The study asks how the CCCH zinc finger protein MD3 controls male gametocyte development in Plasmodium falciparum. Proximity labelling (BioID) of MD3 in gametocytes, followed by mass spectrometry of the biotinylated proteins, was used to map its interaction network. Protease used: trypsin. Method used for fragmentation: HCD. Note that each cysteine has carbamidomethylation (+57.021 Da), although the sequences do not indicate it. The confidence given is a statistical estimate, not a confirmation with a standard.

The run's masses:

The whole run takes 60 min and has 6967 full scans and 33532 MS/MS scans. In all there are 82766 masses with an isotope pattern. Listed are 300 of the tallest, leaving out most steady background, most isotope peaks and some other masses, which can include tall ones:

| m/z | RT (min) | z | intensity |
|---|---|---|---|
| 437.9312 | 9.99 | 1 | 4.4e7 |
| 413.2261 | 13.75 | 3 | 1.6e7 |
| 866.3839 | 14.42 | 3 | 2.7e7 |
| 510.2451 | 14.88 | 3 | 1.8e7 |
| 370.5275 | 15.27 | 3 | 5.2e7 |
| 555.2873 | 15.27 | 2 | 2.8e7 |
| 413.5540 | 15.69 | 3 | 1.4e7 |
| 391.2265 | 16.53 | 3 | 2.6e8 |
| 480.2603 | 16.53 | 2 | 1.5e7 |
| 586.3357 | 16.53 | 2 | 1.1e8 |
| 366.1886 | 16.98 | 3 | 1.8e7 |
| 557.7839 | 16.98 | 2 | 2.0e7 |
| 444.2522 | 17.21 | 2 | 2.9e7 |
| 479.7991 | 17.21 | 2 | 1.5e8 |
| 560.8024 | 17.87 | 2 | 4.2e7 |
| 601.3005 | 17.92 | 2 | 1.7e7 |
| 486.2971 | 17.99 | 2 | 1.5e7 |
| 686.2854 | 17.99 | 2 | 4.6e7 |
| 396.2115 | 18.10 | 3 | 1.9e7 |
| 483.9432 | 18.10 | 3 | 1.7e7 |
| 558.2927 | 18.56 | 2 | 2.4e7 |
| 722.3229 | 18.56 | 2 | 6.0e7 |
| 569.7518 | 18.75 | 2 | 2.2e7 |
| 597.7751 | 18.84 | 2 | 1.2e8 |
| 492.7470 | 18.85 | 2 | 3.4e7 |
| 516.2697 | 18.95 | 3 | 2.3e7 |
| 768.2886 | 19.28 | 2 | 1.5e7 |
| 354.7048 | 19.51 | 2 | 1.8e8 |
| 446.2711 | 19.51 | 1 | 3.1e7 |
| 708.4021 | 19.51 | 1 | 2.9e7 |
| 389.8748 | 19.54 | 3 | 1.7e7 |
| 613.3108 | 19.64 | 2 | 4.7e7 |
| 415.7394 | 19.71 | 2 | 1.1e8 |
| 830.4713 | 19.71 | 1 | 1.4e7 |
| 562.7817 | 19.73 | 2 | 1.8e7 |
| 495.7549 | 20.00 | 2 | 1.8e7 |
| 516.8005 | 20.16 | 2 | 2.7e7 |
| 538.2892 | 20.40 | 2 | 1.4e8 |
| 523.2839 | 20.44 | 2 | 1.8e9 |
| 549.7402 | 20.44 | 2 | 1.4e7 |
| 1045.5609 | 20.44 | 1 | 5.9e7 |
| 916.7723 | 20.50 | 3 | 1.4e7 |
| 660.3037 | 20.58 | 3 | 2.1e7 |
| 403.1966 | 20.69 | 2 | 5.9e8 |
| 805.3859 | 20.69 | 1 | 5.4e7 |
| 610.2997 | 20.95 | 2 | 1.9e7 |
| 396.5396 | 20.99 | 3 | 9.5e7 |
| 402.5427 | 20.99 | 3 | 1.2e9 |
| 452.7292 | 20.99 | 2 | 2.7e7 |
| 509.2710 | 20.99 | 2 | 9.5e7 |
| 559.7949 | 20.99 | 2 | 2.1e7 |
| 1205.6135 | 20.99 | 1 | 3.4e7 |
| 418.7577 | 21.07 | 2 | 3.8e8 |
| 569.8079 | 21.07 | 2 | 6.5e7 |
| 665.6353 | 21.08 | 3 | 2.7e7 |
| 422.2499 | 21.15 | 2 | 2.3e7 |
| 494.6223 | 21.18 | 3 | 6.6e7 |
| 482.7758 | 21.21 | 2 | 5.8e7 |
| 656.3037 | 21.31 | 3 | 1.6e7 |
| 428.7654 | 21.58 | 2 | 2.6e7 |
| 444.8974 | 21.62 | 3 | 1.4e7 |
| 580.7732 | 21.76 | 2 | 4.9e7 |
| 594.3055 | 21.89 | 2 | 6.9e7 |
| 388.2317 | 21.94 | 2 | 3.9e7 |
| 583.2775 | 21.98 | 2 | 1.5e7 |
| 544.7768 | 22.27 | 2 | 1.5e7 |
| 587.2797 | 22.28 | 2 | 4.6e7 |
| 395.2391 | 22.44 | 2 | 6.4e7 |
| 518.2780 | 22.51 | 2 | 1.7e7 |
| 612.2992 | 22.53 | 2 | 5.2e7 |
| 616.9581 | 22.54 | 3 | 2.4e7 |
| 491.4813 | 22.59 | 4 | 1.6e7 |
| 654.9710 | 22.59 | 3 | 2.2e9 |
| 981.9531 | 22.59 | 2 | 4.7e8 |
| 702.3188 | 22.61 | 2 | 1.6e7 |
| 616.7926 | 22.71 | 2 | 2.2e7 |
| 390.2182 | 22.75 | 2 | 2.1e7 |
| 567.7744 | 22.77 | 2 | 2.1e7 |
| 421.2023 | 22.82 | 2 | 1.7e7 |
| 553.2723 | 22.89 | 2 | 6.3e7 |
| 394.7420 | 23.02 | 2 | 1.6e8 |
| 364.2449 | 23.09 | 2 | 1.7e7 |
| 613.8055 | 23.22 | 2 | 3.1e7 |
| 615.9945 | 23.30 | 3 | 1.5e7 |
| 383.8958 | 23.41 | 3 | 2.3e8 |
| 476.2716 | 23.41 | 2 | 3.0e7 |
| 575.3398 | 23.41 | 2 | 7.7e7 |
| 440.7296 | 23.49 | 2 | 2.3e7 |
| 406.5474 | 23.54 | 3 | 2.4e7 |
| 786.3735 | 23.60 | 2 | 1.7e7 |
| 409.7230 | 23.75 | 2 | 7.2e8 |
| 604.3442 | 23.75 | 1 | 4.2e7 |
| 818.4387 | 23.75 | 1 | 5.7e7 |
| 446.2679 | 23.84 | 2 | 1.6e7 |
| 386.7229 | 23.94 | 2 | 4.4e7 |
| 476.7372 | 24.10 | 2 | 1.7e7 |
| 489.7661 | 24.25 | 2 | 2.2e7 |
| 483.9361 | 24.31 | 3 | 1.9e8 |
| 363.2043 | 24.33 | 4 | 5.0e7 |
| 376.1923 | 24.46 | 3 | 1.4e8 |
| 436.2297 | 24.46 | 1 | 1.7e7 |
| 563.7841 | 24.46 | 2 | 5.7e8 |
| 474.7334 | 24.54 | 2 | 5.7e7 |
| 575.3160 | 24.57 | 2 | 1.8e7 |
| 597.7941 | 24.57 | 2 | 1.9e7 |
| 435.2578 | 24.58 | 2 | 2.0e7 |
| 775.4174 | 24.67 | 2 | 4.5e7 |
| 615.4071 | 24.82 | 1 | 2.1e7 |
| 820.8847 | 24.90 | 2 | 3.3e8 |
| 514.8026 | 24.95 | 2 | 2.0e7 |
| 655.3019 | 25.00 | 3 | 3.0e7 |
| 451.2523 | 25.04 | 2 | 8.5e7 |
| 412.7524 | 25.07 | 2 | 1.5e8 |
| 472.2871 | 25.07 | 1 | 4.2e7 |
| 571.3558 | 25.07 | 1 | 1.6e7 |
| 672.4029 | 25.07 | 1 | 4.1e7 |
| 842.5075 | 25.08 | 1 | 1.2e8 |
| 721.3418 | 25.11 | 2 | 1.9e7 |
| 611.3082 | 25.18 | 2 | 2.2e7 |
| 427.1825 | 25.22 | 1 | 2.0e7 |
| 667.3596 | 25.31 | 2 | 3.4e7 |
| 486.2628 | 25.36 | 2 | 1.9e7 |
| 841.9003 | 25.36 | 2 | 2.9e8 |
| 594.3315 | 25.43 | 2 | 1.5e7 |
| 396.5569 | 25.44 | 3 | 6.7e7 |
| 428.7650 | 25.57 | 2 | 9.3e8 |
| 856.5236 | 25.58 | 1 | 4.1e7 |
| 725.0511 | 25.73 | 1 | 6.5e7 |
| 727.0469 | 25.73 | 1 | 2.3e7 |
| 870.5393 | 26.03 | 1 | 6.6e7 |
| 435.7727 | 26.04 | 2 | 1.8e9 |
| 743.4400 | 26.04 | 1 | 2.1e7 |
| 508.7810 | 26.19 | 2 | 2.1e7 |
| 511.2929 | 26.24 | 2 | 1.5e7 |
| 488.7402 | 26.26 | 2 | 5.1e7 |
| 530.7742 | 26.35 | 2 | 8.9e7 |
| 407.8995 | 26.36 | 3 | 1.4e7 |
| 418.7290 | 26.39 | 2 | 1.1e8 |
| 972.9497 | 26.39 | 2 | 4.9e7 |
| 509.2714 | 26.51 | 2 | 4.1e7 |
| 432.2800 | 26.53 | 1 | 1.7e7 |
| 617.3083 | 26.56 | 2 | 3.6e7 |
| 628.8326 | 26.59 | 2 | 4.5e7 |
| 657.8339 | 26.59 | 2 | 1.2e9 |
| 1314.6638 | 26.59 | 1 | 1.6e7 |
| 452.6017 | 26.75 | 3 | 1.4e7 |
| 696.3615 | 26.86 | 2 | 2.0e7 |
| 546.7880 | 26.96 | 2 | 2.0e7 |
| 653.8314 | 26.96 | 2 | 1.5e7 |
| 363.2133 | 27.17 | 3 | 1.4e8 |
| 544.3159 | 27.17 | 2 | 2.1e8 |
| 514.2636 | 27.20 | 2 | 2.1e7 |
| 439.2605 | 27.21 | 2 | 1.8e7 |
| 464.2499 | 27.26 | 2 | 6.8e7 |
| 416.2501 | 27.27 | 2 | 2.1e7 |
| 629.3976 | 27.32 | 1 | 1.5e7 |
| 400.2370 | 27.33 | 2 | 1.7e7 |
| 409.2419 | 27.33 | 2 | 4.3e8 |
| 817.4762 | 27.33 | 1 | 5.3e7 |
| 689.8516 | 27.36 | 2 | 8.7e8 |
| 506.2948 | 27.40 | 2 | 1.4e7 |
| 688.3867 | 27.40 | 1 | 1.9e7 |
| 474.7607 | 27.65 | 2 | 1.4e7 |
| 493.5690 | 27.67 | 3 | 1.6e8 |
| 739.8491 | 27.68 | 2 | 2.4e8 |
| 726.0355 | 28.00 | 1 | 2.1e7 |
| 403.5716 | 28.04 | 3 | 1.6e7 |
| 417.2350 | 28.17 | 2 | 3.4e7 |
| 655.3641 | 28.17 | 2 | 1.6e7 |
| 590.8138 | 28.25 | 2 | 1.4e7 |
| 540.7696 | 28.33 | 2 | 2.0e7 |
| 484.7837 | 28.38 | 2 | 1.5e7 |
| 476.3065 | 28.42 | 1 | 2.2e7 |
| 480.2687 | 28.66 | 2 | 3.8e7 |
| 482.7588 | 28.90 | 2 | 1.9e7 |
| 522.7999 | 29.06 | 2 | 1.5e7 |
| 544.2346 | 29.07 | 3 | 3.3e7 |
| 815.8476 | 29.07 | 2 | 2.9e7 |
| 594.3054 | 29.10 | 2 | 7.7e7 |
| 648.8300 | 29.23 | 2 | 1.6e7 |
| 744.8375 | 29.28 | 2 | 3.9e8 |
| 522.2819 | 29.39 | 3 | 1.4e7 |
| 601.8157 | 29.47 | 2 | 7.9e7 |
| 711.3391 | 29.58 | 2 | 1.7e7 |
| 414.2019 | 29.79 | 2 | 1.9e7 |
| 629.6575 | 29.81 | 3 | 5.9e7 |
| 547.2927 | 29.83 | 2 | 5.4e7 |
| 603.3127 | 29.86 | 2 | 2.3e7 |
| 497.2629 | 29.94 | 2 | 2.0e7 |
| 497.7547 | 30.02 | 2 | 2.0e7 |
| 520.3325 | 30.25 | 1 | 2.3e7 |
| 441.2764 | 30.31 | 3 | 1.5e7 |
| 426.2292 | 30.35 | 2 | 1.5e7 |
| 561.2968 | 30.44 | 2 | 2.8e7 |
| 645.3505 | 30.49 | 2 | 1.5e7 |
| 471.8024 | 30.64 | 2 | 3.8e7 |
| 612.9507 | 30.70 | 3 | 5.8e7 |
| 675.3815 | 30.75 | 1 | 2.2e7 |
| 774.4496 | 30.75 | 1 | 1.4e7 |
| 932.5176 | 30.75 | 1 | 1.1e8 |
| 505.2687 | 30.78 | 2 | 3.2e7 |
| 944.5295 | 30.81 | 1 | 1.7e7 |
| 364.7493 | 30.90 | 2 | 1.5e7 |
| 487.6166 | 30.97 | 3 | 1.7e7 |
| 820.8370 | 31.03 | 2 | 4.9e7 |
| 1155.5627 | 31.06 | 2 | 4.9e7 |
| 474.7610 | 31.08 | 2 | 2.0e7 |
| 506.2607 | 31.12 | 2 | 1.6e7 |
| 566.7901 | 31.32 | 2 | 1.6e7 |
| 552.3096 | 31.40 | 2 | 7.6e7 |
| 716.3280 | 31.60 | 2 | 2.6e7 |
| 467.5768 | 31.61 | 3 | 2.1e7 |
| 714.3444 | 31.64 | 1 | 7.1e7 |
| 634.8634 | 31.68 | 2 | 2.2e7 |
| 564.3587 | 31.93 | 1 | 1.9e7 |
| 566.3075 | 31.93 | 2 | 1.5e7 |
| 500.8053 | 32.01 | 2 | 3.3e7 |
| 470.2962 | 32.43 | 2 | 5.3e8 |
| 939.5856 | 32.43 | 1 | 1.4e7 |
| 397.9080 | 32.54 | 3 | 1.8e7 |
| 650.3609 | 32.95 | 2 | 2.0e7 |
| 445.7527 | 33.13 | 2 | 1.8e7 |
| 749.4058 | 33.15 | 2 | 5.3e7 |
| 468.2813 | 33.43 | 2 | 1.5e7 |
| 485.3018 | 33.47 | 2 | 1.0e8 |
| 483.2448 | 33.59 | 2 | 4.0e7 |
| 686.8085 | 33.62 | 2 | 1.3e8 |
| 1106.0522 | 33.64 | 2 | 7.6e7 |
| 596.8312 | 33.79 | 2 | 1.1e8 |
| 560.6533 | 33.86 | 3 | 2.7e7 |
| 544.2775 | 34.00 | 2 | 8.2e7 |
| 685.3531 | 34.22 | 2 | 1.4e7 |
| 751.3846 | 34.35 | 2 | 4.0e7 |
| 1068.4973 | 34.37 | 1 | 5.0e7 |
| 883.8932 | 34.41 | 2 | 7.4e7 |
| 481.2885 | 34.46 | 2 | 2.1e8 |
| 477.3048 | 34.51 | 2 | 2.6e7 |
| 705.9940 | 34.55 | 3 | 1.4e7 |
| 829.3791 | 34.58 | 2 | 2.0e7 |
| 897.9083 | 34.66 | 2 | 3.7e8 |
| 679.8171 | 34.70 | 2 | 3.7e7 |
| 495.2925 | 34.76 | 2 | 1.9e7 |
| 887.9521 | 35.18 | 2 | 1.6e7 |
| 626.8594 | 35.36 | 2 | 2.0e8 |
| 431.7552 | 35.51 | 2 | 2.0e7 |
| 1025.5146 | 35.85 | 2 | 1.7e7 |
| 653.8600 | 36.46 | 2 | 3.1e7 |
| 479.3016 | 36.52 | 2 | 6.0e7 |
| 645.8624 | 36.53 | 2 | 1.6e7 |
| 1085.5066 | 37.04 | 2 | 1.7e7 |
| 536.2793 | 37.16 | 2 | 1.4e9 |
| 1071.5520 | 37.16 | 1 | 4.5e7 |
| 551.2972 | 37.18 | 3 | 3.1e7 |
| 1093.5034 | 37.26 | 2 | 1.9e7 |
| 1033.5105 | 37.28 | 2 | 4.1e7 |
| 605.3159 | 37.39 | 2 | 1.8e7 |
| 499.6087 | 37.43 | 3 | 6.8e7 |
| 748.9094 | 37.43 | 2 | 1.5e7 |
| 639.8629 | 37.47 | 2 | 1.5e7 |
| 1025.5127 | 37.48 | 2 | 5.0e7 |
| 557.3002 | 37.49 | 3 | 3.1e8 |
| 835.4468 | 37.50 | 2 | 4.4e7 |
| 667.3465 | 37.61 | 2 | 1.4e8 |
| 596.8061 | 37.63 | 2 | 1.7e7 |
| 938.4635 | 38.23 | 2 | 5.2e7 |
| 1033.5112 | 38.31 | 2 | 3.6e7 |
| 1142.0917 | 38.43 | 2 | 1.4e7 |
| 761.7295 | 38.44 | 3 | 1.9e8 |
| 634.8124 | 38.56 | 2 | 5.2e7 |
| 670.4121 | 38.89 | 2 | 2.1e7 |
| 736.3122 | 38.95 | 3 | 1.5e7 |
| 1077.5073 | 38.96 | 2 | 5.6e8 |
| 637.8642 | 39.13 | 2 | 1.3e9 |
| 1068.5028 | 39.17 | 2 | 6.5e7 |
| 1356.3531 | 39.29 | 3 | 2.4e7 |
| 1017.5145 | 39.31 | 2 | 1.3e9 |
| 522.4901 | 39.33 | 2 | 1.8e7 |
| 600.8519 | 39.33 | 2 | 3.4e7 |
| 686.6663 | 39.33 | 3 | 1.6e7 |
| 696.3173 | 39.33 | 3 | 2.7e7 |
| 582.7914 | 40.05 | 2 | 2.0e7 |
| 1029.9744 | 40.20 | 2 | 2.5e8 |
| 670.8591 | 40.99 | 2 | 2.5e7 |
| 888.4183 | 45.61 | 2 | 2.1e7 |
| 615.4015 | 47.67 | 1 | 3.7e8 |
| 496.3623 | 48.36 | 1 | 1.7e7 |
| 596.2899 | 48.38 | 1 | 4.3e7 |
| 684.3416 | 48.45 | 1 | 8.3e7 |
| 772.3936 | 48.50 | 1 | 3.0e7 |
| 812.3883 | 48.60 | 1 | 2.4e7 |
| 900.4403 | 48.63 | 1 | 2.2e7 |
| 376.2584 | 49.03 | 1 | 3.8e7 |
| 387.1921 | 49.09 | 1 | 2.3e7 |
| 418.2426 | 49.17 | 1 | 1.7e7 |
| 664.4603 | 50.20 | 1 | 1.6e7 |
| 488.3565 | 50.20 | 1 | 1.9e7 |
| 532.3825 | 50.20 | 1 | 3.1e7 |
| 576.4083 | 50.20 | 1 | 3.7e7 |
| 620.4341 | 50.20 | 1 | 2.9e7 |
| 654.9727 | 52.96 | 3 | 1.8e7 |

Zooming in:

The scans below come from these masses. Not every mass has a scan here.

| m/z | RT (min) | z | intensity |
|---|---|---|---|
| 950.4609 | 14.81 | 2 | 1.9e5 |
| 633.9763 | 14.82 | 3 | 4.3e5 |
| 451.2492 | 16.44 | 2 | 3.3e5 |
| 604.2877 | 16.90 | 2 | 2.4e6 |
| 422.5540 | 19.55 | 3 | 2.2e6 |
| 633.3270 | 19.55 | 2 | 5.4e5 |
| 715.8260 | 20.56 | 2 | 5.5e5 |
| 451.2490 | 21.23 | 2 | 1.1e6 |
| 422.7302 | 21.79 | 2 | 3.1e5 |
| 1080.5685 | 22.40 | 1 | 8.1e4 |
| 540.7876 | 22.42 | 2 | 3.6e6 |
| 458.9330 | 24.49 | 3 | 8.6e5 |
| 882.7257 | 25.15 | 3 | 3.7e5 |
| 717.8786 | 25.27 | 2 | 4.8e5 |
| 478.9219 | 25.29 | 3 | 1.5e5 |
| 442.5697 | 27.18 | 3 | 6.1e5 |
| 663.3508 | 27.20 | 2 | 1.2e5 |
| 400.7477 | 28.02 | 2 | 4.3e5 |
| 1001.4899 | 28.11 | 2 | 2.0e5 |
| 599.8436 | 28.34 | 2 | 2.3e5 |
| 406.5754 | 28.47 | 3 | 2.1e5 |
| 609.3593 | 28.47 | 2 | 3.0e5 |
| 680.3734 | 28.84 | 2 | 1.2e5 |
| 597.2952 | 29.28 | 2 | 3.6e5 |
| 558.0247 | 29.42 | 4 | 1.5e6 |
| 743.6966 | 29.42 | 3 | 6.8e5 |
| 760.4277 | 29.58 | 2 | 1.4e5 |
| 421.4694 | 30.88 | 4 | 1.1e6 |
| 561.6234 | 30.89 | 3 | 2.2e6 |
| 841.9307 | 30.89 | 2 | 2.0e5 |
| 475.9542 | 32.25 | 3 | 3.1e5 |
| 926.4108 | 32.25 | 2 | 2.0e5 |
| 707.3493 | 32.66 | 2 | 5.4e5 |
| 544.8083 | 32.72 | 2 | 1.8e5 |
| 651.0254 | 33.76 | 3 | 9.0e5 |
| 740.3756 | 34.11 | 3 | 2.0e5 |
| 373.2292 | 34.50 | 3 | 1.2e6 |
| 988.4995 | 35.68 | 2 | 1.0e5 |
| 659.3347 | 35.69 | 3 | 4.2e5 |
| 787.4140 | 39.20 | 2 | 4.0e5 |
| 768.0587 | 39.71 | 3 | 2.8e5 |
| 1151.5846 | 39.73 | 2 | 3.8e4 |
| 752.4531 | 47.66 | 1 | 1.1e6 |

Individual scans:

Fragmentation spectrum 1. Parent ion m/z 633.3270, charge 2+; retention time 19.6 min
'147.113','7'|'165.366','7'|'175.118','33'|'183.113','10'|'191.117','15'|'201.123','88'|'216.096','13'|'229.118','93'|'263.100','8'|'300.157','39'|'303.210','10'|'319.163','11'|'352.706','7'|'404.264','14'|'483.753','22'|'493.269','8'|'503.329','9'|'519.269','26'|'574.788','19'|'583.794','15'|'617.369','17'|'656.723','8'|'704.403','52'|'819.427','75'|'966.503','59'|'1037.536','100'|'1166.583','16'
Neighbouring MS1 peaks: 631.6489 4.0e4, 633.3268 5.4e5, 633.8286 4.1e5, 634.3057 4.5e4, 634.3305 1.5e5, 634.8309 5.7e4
Assigned peaks: {"y1": 175.118, "a2": 201.123, "b2": 229.118, "b3": 300.157, "y2": 303.210, "y6++": 352.706, "y3": 404.264, "y8++": 483.753, "y4": 503.329, "y9++": 519.269, "y10-H2O++": 574.788, "y10++": 583.794, "y5": 617.369, "y6": 704.403, "y7": 819.427, "y8": 966.503, "y9": 1037.536, "y10": 1166.583}
Best match: VEAFDSNVTKR
Estimated confidence: very strong
Competing matches: none in contention

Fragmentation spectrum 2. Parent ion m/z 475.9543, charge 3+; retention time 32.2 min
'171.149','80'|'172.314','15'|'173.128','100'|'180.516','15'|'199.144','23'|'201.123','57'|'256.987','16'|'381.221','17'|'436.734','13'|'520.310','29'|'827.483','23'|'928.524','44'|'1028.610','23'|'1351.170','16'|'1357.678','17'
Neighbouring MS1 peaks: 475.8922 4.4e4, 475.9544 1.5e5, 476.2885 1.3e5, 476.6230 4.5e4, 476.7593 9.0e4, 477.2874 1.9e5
Assigned peaks: {"a2": 171.149, "int(VT-CO)": 173.128, "b2": 199.144, "int(VT)": 201.123, "y4": 520.310, "y7": 827.483, "y8": 928.524}
Best match: VVTVVTGLHPYIK
Estimated confidence: strong
Competing matches: none in contention

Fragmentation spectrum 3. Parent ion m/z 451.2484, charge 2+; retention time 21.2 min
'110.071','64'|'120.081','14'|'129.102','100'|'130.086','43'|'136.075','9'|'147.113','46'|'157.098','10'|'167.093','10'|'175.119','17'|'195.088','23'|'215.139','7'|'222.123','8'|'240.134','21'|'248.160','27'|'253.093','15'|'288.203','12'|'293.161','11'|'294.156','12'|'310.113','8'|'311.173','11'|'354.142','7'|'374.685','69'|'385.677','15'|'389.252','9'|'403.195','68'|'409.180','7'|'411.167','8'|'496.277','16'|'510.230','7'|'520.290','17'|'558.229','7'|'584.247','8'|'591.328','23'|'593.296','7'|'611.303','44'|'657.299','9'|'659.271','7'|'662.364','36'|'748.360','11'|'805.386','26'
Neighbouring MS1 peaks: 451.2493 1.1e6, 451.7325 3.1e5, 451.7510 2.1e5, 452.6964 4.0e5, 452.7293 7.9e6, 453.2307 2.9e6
Assigned peaks: {"y1": 175.119, "b2-H2O": 222.123, "b2": 240.134, "y2": 288.203, "b3-H2O": 293.161, "b3": 311.173, "y3": 389.252, "y4": 520.290, "y5": 591.328, "y6": 662.364}
Best match: (-17.03)-QKAAMTLR
Estimated confidence: very strong
Competing matches: none in contention

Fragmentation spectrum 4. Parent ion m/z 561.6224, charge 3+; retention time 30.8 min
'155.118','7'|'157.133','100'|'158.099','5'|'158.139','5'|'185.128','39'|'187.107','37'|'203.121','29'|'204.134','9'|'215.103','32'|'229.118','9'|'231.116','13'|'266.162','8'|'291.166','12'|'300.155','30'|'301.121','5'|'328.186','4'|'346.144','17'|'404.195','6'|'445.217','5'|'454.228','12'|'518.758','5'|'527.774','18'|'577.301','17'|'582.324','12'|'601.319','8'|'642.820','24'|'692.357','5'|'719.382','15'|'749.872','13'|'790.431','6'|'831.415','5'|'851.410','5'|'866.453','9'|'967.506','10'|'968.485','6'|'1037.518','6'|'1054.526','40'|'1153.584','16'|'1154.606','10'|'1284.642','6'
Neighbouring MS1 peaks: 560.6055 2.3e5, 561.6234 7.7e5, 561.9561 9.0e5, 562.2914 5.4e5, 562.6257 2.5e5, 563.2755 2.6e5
Assigned peaks: {"a2": 157.133, "a2 iso1": 158.139, "b2": 185.128, "y2-NH3": 187.107, "int(VM-CO)": 203.121, "y2": 204.134, "int(DV)": 215.103, "int(LD)": 229.118, "int(VM)": 231.116, "int(HK)": 266.162, "y3": 291.166, "b3": 300.155, "int(LDV)": 328.186, "int(DVM)": 346.144, "y4": 454.228, "y9-H2O++": 518.758, "y9++": 527.774, "y10++": 577.301, "y5": 582.324, "y11++": 642.820, "y12++": 692.357, "y6": 719.382, "y13++": 749.872, "y7": 866.453, "y8": 967.506, "y9-NH3": 1037.518, "y9": 1054.526, "y10": 1153.584, "y11": 1284.642}
Best match: ALDVMVSTFHKYSGK
Estimated confidence: very strong
Competing matches: none in contention

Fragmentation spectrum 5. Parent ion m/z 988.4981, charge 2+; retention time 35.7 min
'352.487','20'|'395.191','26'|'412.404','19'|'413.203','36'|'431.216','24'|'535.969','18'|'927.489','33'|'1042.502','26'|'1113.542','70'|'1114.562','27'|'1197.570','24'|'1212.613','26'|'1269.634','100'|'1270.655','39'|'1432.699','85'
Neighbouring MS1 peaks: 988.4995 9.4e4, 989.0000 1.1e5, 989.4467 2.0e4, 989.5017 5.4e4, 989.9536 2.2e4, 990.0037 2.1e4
Assigned peaks: {"b4-H2O": 413.203, "b4": 431.216, "y8": 927.489, "y9": 1042.502, "y10": 1113.542, "y11": 1212.613, "y12": 1269.634, "y13": 1432.699}
Best match: ESLTLYGVADGNTMHLVR
Estimated confidence: strong
Competing matches: none in contention

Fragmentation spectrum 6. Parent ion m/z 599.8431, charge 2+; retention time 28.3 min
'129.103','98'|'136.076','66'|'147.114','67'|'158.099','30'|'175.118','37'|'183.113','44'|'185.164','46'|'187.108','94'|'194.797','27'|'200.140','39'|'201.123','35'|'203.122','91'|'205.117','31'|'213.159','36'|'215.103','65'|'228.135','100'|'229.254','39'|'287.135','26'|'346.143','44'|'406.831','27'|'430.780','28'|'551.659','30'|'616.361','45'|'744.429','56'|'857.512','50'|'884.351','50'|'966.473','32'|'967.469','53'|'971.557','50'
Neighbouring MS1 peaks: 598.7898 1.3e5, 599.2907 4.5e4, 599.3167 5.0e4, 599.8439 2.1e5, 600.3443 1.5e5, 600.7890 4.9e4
Assigned peaks: {"y1-H2O": 129.103, "y1": 147.114, "a2": 200.140, "b2": 228.135, "y6": 744.429, "y7": 857.512, "y8": 971.557}
Best match: INNIQELNIK
Estimated confidence: very strong
Competing matches: none in contention

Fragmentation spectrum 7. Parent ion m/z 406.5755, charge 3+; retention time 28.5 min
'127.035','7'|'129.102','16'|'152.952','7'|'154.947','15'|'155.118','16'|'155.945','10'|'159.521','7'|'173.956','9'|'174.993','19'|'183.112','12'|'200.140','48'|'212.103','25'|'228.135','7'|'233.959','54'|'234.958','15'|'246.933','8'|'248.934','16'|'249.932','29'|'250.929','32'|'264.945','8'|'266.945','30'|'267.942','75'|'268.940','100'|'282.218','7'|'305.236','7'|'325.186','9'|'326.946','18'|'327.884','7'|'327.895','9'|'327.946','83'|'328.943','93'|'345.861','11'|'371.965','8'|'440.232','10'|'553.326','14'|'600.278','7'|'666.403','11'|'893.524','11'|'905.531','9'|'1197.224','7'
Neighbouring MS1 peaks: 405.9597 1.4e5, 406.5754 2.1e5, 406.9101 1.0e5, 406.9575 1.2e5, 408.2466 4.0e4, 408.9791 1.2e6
Assigned peaks: {"a2": 200.140, "b2": 228.135, "b3": 325.186, "y3": 440.232, "y4": 553.326, "y5": 666.403, "y7": 893.524}
Best match: NIPNIIIHQR
Estimated confidence: strong
Competing matches: none in contention

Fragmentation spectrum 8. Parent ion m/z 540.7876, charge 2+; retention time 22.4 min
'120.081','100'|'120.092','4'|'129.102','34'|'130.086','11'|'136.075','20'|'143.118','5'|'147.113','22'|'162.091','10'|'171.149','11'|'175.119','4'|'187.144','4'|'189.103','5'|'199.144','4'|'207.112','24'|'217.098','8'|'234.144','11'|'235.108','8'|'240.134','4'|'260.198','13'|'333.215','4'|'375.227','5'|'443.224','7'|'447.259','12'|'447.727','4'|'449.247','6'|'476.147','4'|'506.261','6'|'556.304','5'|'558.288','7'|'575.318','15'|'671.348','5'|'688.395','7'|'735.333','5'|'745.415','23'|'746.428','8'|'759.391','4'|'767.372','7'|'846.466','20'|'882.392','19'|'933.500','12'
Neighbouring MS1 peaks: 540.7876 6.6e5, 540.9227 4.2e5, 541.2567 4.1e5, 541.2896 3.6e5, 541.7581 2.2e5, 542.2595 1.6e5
Assigned peaks: {"immonium F": 120.081, "y1-H2O": 129.102, "y1-NH3": 130.086, "y1": 147.113, "a2": 207.112, "b2-H2O": 217.098, "y2": 234.144, "b2": 235.108, "y3": 333.215, "y4": 447.259, "b5": 506.261, "y5-NH3": 558.288, "y5": 575.318, "y6": 688.395, "y7": 745.415, "y8": 846.466, "y9": 933.500}
Best match: FSTGIQNVSK
Estimated confidence: very strong
Competing matches: none in contention

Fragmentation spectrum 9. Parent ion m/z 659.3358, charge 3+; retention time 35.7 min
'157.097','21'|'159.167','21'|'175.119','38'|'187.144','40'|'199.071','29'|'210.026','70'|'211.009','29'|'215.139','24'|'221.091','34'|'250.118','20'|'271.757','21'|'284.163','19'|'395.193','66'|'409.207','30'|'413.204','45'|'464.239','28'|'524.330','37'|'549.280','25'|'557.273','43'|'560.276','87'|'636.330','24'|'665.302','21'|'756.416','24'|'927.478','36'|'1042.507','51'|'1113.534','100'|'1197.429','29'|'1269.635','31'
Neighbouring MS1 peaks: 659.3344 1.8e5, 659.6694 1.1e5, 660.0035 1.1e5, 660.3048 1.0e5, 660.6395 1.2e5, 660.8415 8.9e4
Same neutral mass as scan 5, in a different charge state and at about the same time. Recurring here: that scan's y8, y9, y10 and y12.
Assigned peaks: {"int(GV)": 157.097, "y1": 175.119, "int(LT-CO)": 187.144, "b2-H2O": 199.071, "int(LT)": 215.139, "int(YG)": 221.091, "b4-H2O": 413.204, "y8++": 464.239, "y4": 524.330, "y10++": 557.273, "y6": 756.416, "y8": 927.478, "y9": 1042.507, "y10": 1113.534, "y12": 1269.635}
Best match: ESLTLYGVADGNTMHLVR
Estimated confidence: strong
Competing matches: none in contention

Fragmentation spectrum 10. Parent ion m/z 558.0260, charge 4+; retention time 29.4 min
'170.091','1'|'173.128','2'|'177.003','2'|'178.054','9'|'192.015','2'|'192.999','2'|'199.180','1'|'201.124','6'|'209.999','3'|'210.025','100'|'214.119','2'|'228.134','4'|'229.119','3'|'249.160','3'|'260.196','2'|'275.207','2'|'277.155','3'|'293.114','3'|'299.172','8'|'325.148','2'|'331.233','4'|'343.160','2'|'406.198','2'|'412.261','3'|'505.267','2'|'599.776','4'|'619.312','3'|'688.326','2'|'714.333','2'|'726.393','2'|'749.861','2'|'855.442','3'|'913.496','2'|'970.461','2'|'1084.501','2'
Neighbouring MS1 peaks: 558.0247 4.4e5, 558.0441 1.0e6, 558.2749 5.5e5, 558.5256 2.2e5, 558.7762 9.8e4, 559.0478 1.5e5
Assigned peaks: {"a2": 249.160, "y2": 275.207, "b2": 277.155, "b3": 406.198, "y3": 412.261, "b4": 505.267, "y10++": 599.776, "b5": 619.312, "y6": 726.393, "y7": 855.442, "y8": 970.461, "y9": 1084.501}
Best match: IYEVNLADLNNDEDQAHKK
Estimated confidence: very strong
Competing matches: none in contention

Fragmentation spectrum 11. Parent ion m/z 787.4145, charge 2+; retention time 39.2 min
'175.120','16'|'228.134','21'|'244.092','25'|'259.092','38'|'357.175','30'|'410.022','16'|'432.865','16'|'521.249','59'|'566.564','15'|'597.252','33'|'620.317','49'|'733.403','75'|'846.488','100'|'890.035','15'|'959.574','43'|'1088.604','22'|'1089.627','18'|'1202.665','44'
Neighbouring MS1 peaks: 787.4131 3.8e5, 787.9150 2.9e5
Assigned peaks: {"y1": 175.120, "int(IN)": 228.134, "int(NE)": 244.092, "b2": 259.092, "int(EIN)": 357.175, "y5": 521.249, "b5-H2O": 597.252, "y6": 620.317, "y7": 733.403, "y8": 846.488, "y9": 959.574, "y10": 1088.604, "y11": 1202.665}
Best match: EEINEIILVGGMTR
Estimated confidence: very strong
Competing matches: none in contention

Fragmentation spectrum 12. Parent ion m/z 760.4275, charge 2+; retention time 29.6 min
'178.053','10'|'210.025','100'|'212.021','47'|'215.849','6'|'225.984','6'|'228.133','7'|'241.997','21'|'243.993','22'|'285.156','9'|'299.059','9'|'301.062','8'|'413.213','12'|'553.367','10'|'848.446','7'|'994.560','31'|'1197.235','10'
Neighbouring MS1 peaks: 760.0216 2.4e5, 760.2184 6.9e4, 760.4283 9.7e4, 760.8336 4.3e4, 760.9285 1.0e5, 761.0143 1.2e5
Assigned peaks: {"b2": 228.133, "b3": 285.156, "b4": 413.213, "y5": 553.367, "y10": 994.560}
Best match: INGQIPTGEGPPLVK
Estimated confidence: strong
Competing matches: none in contention

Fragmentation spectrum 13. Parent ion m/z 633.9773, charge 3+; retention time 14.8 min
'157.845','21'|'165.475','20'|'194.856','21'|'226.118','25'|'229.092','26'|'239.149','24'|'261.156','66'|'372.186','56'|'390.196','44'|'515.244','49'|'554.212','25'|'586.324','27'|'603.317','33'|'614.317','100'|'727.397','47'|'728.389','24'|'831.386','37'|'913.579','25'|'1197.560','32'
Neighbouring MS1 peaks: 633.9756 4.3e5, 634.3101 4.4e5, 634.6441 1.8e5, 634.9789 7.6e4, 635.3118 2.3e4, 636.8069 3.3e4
Assigned peaks: {"int(NN)": 229.092, "b2-H2O": 239.149, "y2": 261.156, "y3-H2O": 372.186, "y3": 390.196, "b4": 515.244, "y5": 603.317, "b5": 614.317, "b6": 727.397, "y7": 831.386}
Best match: KQEEVINNNNNNVENK
Estimated confidence: strong
Competing matches: none in contention

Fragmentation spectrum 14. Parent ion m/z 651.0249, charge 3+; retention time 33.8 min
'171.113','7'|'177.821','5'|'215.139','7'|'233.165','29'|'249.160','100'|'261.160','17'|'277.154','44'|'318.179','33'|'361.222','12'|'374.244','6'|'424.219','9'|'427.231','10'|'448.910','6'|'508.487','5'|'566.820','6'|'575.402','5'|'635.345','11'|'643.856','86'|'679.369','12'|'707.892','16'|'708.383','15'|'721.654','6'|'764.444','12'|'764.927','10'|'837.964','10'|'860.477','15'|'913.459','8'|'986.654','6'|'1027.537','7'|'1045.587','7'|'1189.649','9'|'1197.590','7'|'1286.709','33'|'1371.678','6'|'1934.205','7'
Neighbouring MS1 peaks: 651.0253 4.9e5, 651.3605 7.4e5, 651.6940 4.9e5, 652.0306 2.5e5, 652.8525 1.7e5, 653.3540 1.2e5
Assigned peaks: {"int(LG)": 171.113, "int(IF-CO)": 233.165, "a2": 249.160, "int(IF)": 261.160, "b2": 277.154, "int(FLG)": 318.179, "y3": 374.244, "b3": 424.219, "int(PGSGK)": 427.231, "y11++": 566.820, "y13-NH3++": 635.345, "y13++": 643.856, "y14++": 679.369, "y15++": 707.892, "y17++": 837.964, "y8": 860.477, "y10": 1045.587, "y12": 1189.649, "y13": 1286.709}
Best match: YIFLGAPGSGKGTQSLNLK
Estimated confidence: very strong
Competing matches: none in contention

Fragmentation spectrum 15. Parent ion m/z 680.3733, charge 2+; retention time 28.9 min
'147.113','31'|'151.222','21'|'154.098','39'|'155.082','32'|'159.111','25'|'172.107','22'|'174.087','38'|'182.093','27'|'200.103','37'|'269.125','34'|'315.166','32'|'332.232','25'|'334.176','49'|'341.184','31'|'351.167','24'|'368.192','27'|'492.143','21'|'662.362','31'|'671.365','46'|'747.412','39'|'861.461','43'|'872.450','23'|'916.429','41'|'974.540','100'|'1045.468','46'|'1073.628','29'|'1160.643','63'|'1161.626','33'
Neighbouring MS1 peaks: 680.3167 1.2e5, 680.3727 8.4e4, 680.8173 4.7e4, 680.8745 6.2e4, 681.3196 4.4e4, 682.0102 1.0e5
Assigned peaks: {"y1": 147.113, "a2": 172.107, "b2-H2O": 182.093, "b2": 200.103, "b3-H2O": 269.125, "y3": 332.232, "b4-H2O": 368.192, "precursor-H2O++": 671.365, "y6": 747.412, "y7": 861.461, "y8": 974.540, "y9": 1073.628, "y10": 1160.643}
Best match: QASVLNTWQGKK
Estimated confidence: very strong
Competing matches: none in contention

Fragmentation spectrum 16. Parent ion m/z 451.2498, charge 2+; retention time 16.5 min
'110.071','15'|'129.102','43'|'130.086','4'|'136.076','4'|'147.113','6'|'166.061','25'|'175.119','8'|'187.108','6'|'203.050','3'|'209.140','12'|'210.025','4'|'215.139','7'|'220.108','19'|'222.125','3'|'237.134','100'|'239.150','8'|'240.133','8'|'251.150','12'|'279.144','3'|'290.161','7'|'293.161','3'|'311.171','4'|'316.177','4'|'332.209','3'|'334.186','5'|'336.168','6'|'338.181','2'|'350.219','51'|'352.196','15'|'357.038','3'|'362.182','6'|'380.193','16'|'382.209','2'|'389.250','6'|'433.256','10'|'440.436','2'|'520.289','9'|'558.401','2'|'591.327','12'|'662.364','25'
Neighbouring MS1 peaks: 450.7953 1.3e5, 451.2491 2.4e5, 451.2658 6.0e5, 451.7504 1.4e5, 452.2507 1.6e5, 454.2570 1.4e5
The same precursor as scan 3, but 5 min earlier. The peaks in common include scan 3's b2, b3, y1, y3, y4, y5 and y6.
Assigned peaks: {"y1": 175.119, "b2-H2O": 222.125, "b2": 240.133, "b3-H2O": 293.161, "b3": 311.171, "b4": 382.209, "y3": 389.250, "y4": 520.289, "y5": 591.327, "y6": 662.364}
Best match: (-17.03)-QKAAMTLR
Estimated confidence: very strong
Competing matches: none in contention

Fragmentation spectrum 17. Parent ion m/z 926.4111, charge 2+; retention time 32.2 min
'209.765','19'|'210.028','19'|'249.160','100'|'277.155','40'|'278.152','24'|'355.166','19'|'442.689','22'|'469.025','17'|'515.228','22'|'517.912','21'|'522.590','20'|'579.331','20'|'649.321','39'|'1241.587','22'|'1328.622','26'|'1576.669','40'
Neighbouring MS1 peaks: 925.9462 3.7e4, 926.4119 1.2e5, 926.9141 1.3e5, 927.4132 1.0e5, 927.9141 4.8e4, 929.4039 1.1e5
Assigned peaks: {"a2": 249.160, "b2": 277.155, "y2": 278.152, "y5": 649.321, "y10": 1241.587, "y11": 1328.622}
Best match: YLSCSYNSEVLEEMK
Estimated confidence: strong
Competing matches: none in contention

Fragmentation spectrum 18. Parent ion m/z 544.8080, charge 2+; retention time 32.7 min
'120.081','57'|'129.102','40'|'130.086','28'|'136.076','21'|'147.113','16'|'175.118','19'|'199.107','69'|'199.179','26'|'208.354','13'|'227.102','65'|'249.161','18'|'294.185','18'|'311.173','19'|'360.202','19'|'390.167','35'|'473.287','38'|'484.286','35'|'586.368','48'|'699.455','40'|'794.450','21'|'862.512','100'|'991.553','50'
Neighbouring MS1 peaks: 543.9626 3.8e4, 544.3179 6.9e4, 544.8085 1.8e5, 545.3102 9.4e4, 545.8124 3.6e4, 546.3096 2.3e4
Assigned peaks: {"immonium Y": 136.076, "y1": 175.118, "a2": 199.107, "b2": 227.102, "y3": 360.202, "b3": 390.167, "y4": 473.287, "y5": 586.368, "y6": 699.455, "y7": 862.512, "y8": 991.553}
Best match: PEYLLLGQR
Estimated confidence: very strong
Competing matches: none in contention

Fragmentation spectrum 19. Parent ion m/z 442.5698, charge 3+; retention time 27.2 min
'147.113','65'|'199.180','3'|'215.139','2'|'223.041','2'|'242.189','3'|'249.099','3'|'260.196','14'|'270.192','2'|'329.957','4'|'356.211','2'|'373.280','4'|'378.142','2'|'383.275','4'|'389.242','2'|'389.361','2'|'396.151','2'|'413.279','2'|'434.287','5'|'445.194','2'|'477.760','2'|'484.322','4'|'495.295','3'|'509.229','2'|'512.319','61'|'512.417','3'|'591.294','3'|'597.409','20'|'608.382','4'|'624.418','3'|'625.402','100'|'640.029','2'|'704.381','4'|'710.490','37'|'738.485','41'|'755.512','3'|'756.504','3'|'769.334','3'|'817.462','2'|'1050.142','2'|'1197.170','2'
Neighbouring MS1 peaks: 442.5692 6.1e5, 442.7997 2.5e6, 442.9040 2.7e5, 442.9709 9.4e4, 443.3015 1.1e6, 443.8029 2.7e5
Assigned peaks: {"y1": 147.113, "a2": 215.139, "y2": 260.196, "int(EEH-H2O)": 378.142, "y3": 389.242, "int(EEH)": 396.151, "int(LSDE)": 445.194, "y8++": 477.760, "b4": 509.229, "y5": 591.294, "y6": 704.381, "y7": 817.462}
Best match: IEEHILSDELK
Estimated confidence: very strong
Competing matches: none in contention

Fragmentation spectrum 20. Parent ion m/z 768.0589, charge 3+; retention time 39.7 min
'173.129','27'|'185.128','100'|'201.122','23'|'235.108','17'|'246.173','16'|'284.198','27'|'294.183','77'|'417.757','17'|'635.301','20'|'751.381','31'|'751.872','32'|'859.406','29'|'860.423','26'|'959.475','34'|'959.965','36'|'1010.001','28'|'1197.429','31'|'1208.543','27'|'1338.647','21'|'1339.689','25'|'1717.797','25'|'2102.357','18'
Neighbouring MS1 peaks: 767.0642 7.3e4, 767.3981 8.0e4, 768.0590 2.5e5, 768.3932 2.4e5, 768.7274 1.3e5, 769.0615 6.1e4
Assigned peaks: {"int(VT-CO)": 173.129, "b2": 185.128, "int(VT)": 201.122, "b3": 284.198, "y2": 294.183, "y5": 635.301, "y12++": 751.381, "y14++": 859.406, "y16++": 959.475, "y17++": 1010.001, "y11": 1338.647, "y14": 1717.797}
Best match: IAVTSLTDYGDVIRYPEDFK
Estimated confidence: strong
Competing matches: none in contention

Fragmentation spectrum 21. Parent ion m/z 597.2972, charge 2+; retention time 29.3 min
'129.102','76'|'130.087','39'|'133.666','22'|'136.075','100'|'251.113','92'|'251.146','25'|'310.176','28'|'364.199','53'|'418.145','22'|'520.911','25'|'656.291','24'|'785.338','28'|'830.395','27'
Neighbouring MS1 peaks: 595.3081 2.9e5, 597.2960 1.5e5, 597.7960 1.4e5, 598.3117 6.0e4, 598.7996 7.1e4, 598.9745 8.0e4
Assigned peaks: {"y1-H2O": 129.102, "y1-NH3": 130.087, "immonium Y": 136.075, "b2": 251.113, "y2": 310.176, "b3": 364.199, "b6": 785.338, "y6": 830.395}
Best match: (+42.01)-AHLYEEVYK
Estimated confidence: moderate
Competing matches: none in contention

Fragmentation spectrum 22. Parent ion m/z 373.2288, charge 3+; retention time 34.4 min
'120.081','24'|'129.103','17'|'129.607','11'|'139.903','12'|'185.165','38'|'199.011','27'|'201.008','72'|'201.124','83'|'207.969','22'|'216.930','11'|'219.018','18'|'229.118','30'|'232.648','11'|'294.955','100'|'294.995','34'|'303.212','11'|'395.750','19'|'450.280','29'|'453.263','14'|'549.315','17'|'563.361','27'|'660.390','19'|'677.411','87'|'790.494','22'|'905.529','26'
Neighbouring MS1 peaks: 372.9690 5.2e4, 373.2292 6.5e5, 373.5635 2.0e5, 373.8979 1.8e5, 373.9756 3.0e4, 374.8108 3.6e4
Assigned peaks: {"immonium F": 120.081, "y1-H2O": 129.103, "a2": 185.165, "int(LD-CO)": 201.124, "int(LD)": 229.118, "y2": 303.212, "y6++": 395.750, "y3": 450.280, "y7++": 453.263, "y4": 563.361, "y5-NH3": 660.390, "y5": 677.411, "y6": 790.494, "y7": 905.529}
Best match: VLDINLFRK
Estimated confidence: moderate
Competing matches: VIDINLFRK (very weak)

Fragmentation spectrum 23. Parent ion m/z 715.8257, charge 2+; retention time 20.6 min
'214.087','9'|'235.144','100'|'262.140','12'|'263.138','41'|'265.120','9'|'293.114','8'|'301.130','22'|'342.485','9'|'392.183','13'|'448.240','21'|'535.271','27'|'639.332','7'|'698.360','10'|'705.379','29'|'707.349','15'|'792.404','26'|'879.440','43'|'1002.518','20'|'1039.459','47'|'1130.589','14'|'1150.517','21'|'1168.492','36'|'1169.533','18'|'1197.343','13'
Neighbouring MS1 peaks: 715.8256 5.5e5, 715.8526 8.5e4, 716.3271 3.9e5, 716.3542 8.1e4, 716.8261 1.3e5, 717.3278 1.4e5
Assigned peaks: {"a2": 235.144, "y2": 262.140, "b2": 263.138, "int(YE-CO)": 265.120, "int(YE)": 293.114, "b3": 392.183, "y4": 448.240, "y5": 535.271, "y7": 705.379, "y8": 792.404, "y9": 879.440, "y10": 1039.459, "y11-H2O": 1150.517}
Best match: VYECSSGISSVDK
Estimated confidence: very strong
Competing matches: none in contention

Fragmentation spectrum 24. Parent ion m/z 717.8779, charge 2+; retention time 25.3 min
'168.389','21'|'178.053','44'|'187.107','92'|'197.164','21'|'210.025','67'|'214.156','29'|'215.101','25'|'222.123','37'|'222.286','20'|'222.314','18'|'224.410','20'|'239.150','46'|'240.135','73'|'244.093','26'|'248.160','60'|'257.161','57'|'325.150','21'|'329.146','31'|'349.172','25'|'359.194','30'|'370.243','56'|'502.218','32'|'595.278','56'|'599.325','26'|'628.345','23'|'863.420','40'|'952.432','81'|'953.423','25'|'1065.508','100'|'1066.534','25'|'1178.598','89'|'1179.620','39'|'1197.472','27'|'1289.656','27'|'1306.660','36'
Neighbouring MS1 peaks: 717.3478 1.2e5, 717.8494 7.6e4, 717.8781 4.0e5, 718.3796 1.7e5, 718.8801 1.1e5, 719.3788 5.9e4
Assigned peaks: {"int(VS)": 187.107, "b2-H2O": 239.150, "b2-NH3": 240.135, "y2": 248.160, "b2": 257.161, "y3-H2O": 359.194, "b3": 370.243, "y5": 595.278, "y8": 952.432, "y9": 1065.508, "y10": 1178.598, "y11": 1306.660}
Best match: KQIIEEVSMETK
Estimated confidence: very strong
Competing matches: none in contention

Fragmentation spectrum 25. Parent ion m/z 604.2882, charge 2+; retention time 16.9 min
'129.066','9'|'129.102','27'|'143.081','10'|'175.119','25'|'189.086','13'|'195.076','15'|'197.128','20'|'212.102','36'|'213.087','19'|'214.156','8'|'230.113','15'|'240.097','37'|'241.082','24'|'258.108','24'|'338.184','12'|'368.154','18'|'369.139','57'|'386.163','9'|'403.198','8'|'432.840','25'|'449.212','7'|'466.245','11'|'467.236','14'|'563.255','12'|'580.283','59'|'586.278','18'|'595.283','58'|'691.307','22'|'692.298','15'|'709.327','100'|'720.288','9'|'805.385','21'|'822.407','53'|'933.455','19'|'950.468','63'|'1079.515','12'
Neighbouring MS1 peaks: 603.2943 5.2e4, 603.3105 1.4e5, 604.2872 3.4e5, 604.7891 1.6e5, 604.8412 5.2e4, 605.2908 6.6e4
Assigned peaks: {"y1": 175.119, "a2": 230.113, "b2-H2O": 240.097, "b2-NH3": 241.082, "b2": 258.108, "y2": 338.184, "b3-H2O": 368.154, "b3-NH3": 369.139, "b3": 386.163, "y6-NH3++": 403.198, "y3-NH3": 449.212, "y3": 466.245, "y4-NH3": 563.255, "y4": 580.283, "precursor-H2O++": 595.283, "y5-H2O": 691.307, "y5-NH3": 692.298, "y5": 709.327, "y6-NH3": 805.385, "y6": 822.407, "y7-NH3": 933.455, "y7": 950.468, "y8": 1079.515}
Best match: QEQIENQYR
Estimated confidence: very strong
Competing matches: none in contention

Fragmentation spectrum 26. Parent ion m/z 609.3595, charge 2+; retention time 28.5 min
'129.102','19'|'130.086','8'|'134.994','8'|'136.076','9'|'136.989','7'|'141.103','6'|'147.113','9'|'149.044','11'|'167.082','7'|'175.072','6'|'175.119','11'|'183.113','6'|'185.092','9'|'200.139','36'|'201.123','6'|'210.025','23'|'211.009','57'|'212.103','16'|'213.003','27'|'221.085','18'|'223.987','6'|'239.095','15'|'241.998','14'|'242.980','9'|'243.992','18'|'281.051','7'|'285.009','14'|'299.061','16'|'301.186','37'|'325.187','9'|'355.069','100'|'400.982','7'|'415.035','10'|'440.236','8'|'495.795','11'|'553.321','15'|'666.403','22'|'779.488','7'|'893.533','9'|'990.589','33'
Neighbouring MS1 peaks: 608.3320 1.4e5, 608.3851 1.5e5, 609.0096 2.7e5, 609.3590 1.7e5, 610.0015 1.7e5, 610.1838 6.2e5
The same neutral mass as scan 7, in a different charge state and at about the same time. Shared peaks include scan 7's b3, y3, y4, y5 and y7.
Assigned peaks: {"y1": 175.119, "a2": 200.139, "b3": 325.187, "y3": 440.236, "y8++": 495.795, "y4": 553.321, "y5": 666.403, "y6": 779.488, "y7": 893.533, "y8": 990.589}
Best match: NIPNIIIHQR
Estimated confidence: very strong
Competing matches: none in contention

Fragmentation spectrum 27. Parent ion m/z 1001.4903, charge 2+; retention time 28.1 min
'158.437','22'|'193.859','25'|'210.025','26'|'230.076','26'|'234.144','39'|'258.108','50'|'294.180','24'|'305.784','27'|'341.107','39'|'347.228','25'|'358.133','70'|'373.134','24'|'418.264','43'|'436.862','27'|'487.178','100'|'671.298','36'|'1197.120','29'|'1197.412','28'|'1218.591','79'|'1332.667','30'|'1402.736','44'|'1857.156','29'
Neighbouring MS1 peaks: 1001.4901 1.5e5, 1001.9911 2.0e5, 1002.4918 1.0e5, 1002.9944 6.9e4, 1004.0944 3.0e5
Assigned peaks: {"b2": 230.076, "y2": 234.144, "int(QE)": 258.108, "b3-NH3": 341.107, "y3": 347.228, "b3": 358.133, "int(DQE)": 373.134, "y4": 418.264, "b4": 487.178, "b6": 671.298, "y11": 1218.591}
Best match: NDQEIAISNNDQEIAISK
Estimated confidence: very strong
Competing matches: none in contention

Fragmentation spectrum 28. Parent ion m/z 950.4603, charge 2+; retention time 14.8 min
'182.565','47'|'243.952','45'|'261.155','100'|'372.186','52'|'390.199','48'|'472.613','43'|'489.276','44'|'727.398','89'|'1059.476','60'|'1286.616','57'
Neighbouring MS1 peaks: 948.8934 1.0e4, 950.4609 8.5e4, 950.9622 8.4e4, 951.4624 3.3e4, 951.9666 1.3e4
The same neutral mass as scan 13, at another charge and at about the same time. The peaks in common include that scan's b6, y2 and y3.
Assigned peaks: {"y2": 261.155, "y3-H2O": 372.186, "y3": 390.199, "y4": 489.276, "b6": 727.398, "y9": 1059.476, "y11": 1286.616}
Best match: KQEEVINNNNNNVENK
Estimated confidence: strong
Competing matches: none in contention

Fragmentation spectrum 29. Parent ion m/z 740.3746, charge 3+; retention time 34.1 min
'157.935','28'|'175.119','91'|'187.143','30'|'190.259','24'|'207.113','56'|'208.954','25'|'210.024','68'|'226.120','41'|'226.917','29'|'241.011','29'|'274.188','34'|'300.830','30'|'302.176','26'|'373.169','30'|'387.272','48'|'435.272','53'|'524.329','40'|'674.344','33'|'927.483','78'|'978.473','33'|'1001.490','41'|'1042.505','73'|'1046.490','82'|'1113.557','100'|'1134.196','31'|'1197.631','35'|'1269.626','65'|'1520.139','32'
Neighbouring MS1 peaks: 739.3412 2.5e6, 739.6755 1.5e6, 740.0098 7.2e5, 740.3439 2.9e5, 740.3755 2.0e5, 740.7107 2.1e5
Relative to scan 9, this peptide measures about 243.12 Da heavier. The peaks in common include scan 9's y1, y4, y8, y9, y10 and y12.
Assigned peaks: {"y1": 175.119, "b2-H2O": 226.120, "y2": 274.188, "b3": 373.169, "y3": 387.272, "y4": 524.329, "b6": 674.344, "y8": 927.483, "y9": 1042.505, "y10": 1113.557, "y12": 1269.626}
Best match: DKESLTLYGVADGNTMHLVR
Estimated confidence: very strong
Competing matches: none in contention

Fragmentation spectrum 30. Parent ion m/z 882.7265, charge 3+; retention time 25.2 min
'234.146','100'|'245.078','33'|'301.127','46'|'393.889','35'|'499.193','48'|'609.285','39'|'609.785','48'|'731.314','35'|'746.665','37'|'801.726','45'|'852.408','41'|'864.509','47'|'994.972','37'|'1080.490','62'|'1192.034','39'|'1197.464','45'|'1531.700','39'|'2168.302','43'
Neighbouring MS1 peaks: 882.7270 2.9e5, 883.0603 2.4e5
Assigned peaks: {"y2": 234.146, "b2": 245.078, "int(YH)": 301.127, "y10++": 609.285, "y10++ iso1": 609.785, "y7": 852.408, "y9": 1080.490, "y20-H2O++": 1192.034, "y13": 1531.700}
Best match: EDYHNNNNINSIHNNDLFNESK as its M+1 isotope
Estimated confidence: strong
Competing matches: none in contention

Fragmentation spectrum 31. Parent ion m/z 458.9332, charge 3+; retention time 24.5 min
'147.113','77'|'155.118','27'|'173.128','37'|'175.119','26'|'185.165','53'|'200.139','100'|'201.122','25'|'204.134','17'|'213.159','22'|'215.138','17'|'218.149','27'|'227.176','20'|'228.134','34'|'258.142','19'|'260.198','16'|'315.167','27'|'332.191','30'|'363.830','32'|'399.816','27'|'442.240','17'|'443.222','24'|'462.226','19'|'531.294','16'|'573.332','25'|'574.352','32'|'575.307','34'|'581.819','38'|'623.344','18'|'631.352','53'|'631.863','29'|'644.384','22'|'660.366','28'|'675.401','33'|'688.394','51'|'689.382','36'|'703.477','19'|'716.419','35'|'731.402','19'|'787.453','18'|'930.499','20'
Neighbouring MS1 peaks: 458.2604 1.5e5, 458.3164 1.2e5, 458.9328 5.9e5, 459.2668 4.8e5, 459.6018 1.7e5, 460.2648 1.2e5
Assigned peaks: {"y1": 147.113, "a2": 185.165, "y2-H2O": 200.139, "y2-NH3": 201.122, "b2": 213.159, "y2": 218.149, "y3-NH3": 315.167, "y3": 332.191, "y4-H2O": 442.240, "y4-NH3": 443.222, "y5": 573.332, "y10++": 581.819, "y11++": 631.352, "b5": 644.384, "y6": 660.366, "y7": 731.402}
Best match: IVRFQASLQNAK
Estimated confidence: very strong
Competing matches: none in contention

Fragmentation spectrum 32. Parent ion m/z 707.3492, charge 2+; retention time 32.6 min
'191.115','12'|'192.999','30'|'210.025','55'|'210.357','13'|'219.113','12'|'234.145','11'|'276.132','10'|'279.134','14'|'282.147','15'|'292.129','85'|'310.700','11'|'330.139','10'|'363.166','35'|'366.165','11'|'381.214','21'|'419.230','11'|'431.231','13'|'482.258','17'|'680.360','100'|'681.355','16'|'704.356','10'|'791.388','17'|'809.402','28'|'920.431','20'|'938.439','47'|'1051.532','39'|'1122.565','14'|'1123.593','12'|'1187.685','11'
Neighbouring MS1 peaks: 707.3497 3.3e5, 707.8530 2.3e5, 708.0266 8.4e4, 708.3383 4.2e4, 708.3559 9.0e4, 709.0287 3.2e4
Assigned peaks: {"int(FA-CO)": 191.115, "int(FA)": 219.113, "y2": 234.145, "int(GFA)": 276.132, "b3": 292.129, "b4": 363.166, "y3": 381.214, "y4": 482.258, "y6": 680.360, "y7-H2O": 791.388, "y7": 809.402, "y8-H2O": 920.431, "y8": 938.439, "y9": 1051.532, "y10": 1122.565}
Best match: SGFALEEPTTFSK
Estimated confidence: very strong
Competing matches: none in contention

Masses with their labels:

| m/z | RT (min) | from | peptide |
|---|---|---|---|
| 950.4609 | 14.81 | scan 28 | KQEEVINNNNNNVENK |
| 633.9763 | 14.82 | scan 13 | KQEEVINNNNNNVENK |
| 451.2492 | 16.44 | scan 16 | (-17.03)-QKAAMTLR |
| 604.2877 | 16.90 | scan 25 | QEQIENQYR |
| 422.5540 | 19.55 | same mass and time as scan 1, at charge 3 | VEAFDSNVTKR |
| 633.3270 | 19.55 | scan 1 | VEAFDSNVTKR |
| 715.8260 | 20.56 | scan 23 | VYECSSGISSVDK |
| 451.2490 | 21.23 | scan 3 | (-17.03)-QKAAMTLR |
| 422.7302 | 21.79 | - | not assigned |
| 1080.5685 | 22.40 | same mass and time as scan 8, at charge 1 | FSTGIQNVSK |
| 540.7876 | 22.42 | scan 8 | FSTGIQNVSK |
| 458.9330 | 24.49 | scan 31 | IVRFQASLQNAK |
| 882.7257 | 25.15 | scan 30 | EDYHNNNNINSIHNNDLFNESK as its M+1 isotope |
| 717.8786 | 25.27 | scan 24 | KQIIEEVSMETK |
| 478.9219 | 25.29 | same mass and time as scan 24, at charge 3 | KQIIEEVSMETK |
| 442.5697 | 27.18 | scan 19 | IEEHILSDELK |
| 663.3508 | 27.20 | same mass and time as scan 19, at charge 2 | IEEHILSDELK |
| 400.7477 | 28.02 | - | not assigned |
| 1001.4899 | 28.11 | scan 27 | NDQEIAISNNDQEIAISK |
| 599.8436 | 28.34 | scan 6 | INNIQELNIK |
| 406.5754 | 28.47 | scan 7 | NIPNIIIHQR |
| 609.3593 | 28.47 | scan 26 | NIPNIIIHQR |
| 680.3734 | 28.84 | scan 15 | QASVLNTWQGKK |
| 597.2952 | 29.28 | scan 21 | (+42.01)-AHLYEEVYK (uncertain) |
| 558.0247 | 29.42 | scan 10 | IYEVNLADLNNDEDQAHKK |
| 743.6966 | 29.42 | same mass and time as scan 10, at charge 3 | IYEVNLADLNNDEDQAHKK |
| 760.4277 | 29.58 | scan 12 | INGQIPTGEGPPLVK |
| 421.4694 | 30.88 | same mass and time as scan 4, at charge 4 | ALDVMVSTFHKYSGK |
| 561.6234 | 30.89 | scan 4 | ALDVMVSTFHKYSGK |
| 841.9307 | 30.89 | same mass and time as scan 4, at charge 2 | ALDVMVSTFHKYSGK |
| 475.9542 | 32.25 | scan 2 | VVTVVTGLHPYIK |
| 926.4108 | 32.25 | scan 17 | YLSCSYNSEVLEEMK |
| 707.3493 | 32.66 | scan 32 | SGFALEEPTTFSK |
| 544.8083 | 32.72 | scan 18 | PEYLLLGQR |
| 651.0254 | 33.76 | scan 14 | YIFLGAPGSGKGTQSLNLK |
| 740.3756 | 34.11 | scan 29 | DKESLTLYGVADGNTMHLVR |
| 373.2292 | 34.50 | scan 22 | VLDINLFRK (I or L uncertain) |
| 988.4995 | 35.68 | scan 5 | ESLTLYGVADGNTMHLVR |
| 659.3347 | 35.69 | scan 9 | ESLTLYGVADGNTMHLVR |
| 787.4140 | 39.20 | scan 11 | EEINEIILVGGMTR |
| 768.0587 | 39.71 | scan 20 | IAVTSLTDYGDVIRYPEDFK |
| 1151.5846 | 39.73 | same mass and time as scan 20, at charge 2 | IAVTSLTDYGDVIRYPEDFK |
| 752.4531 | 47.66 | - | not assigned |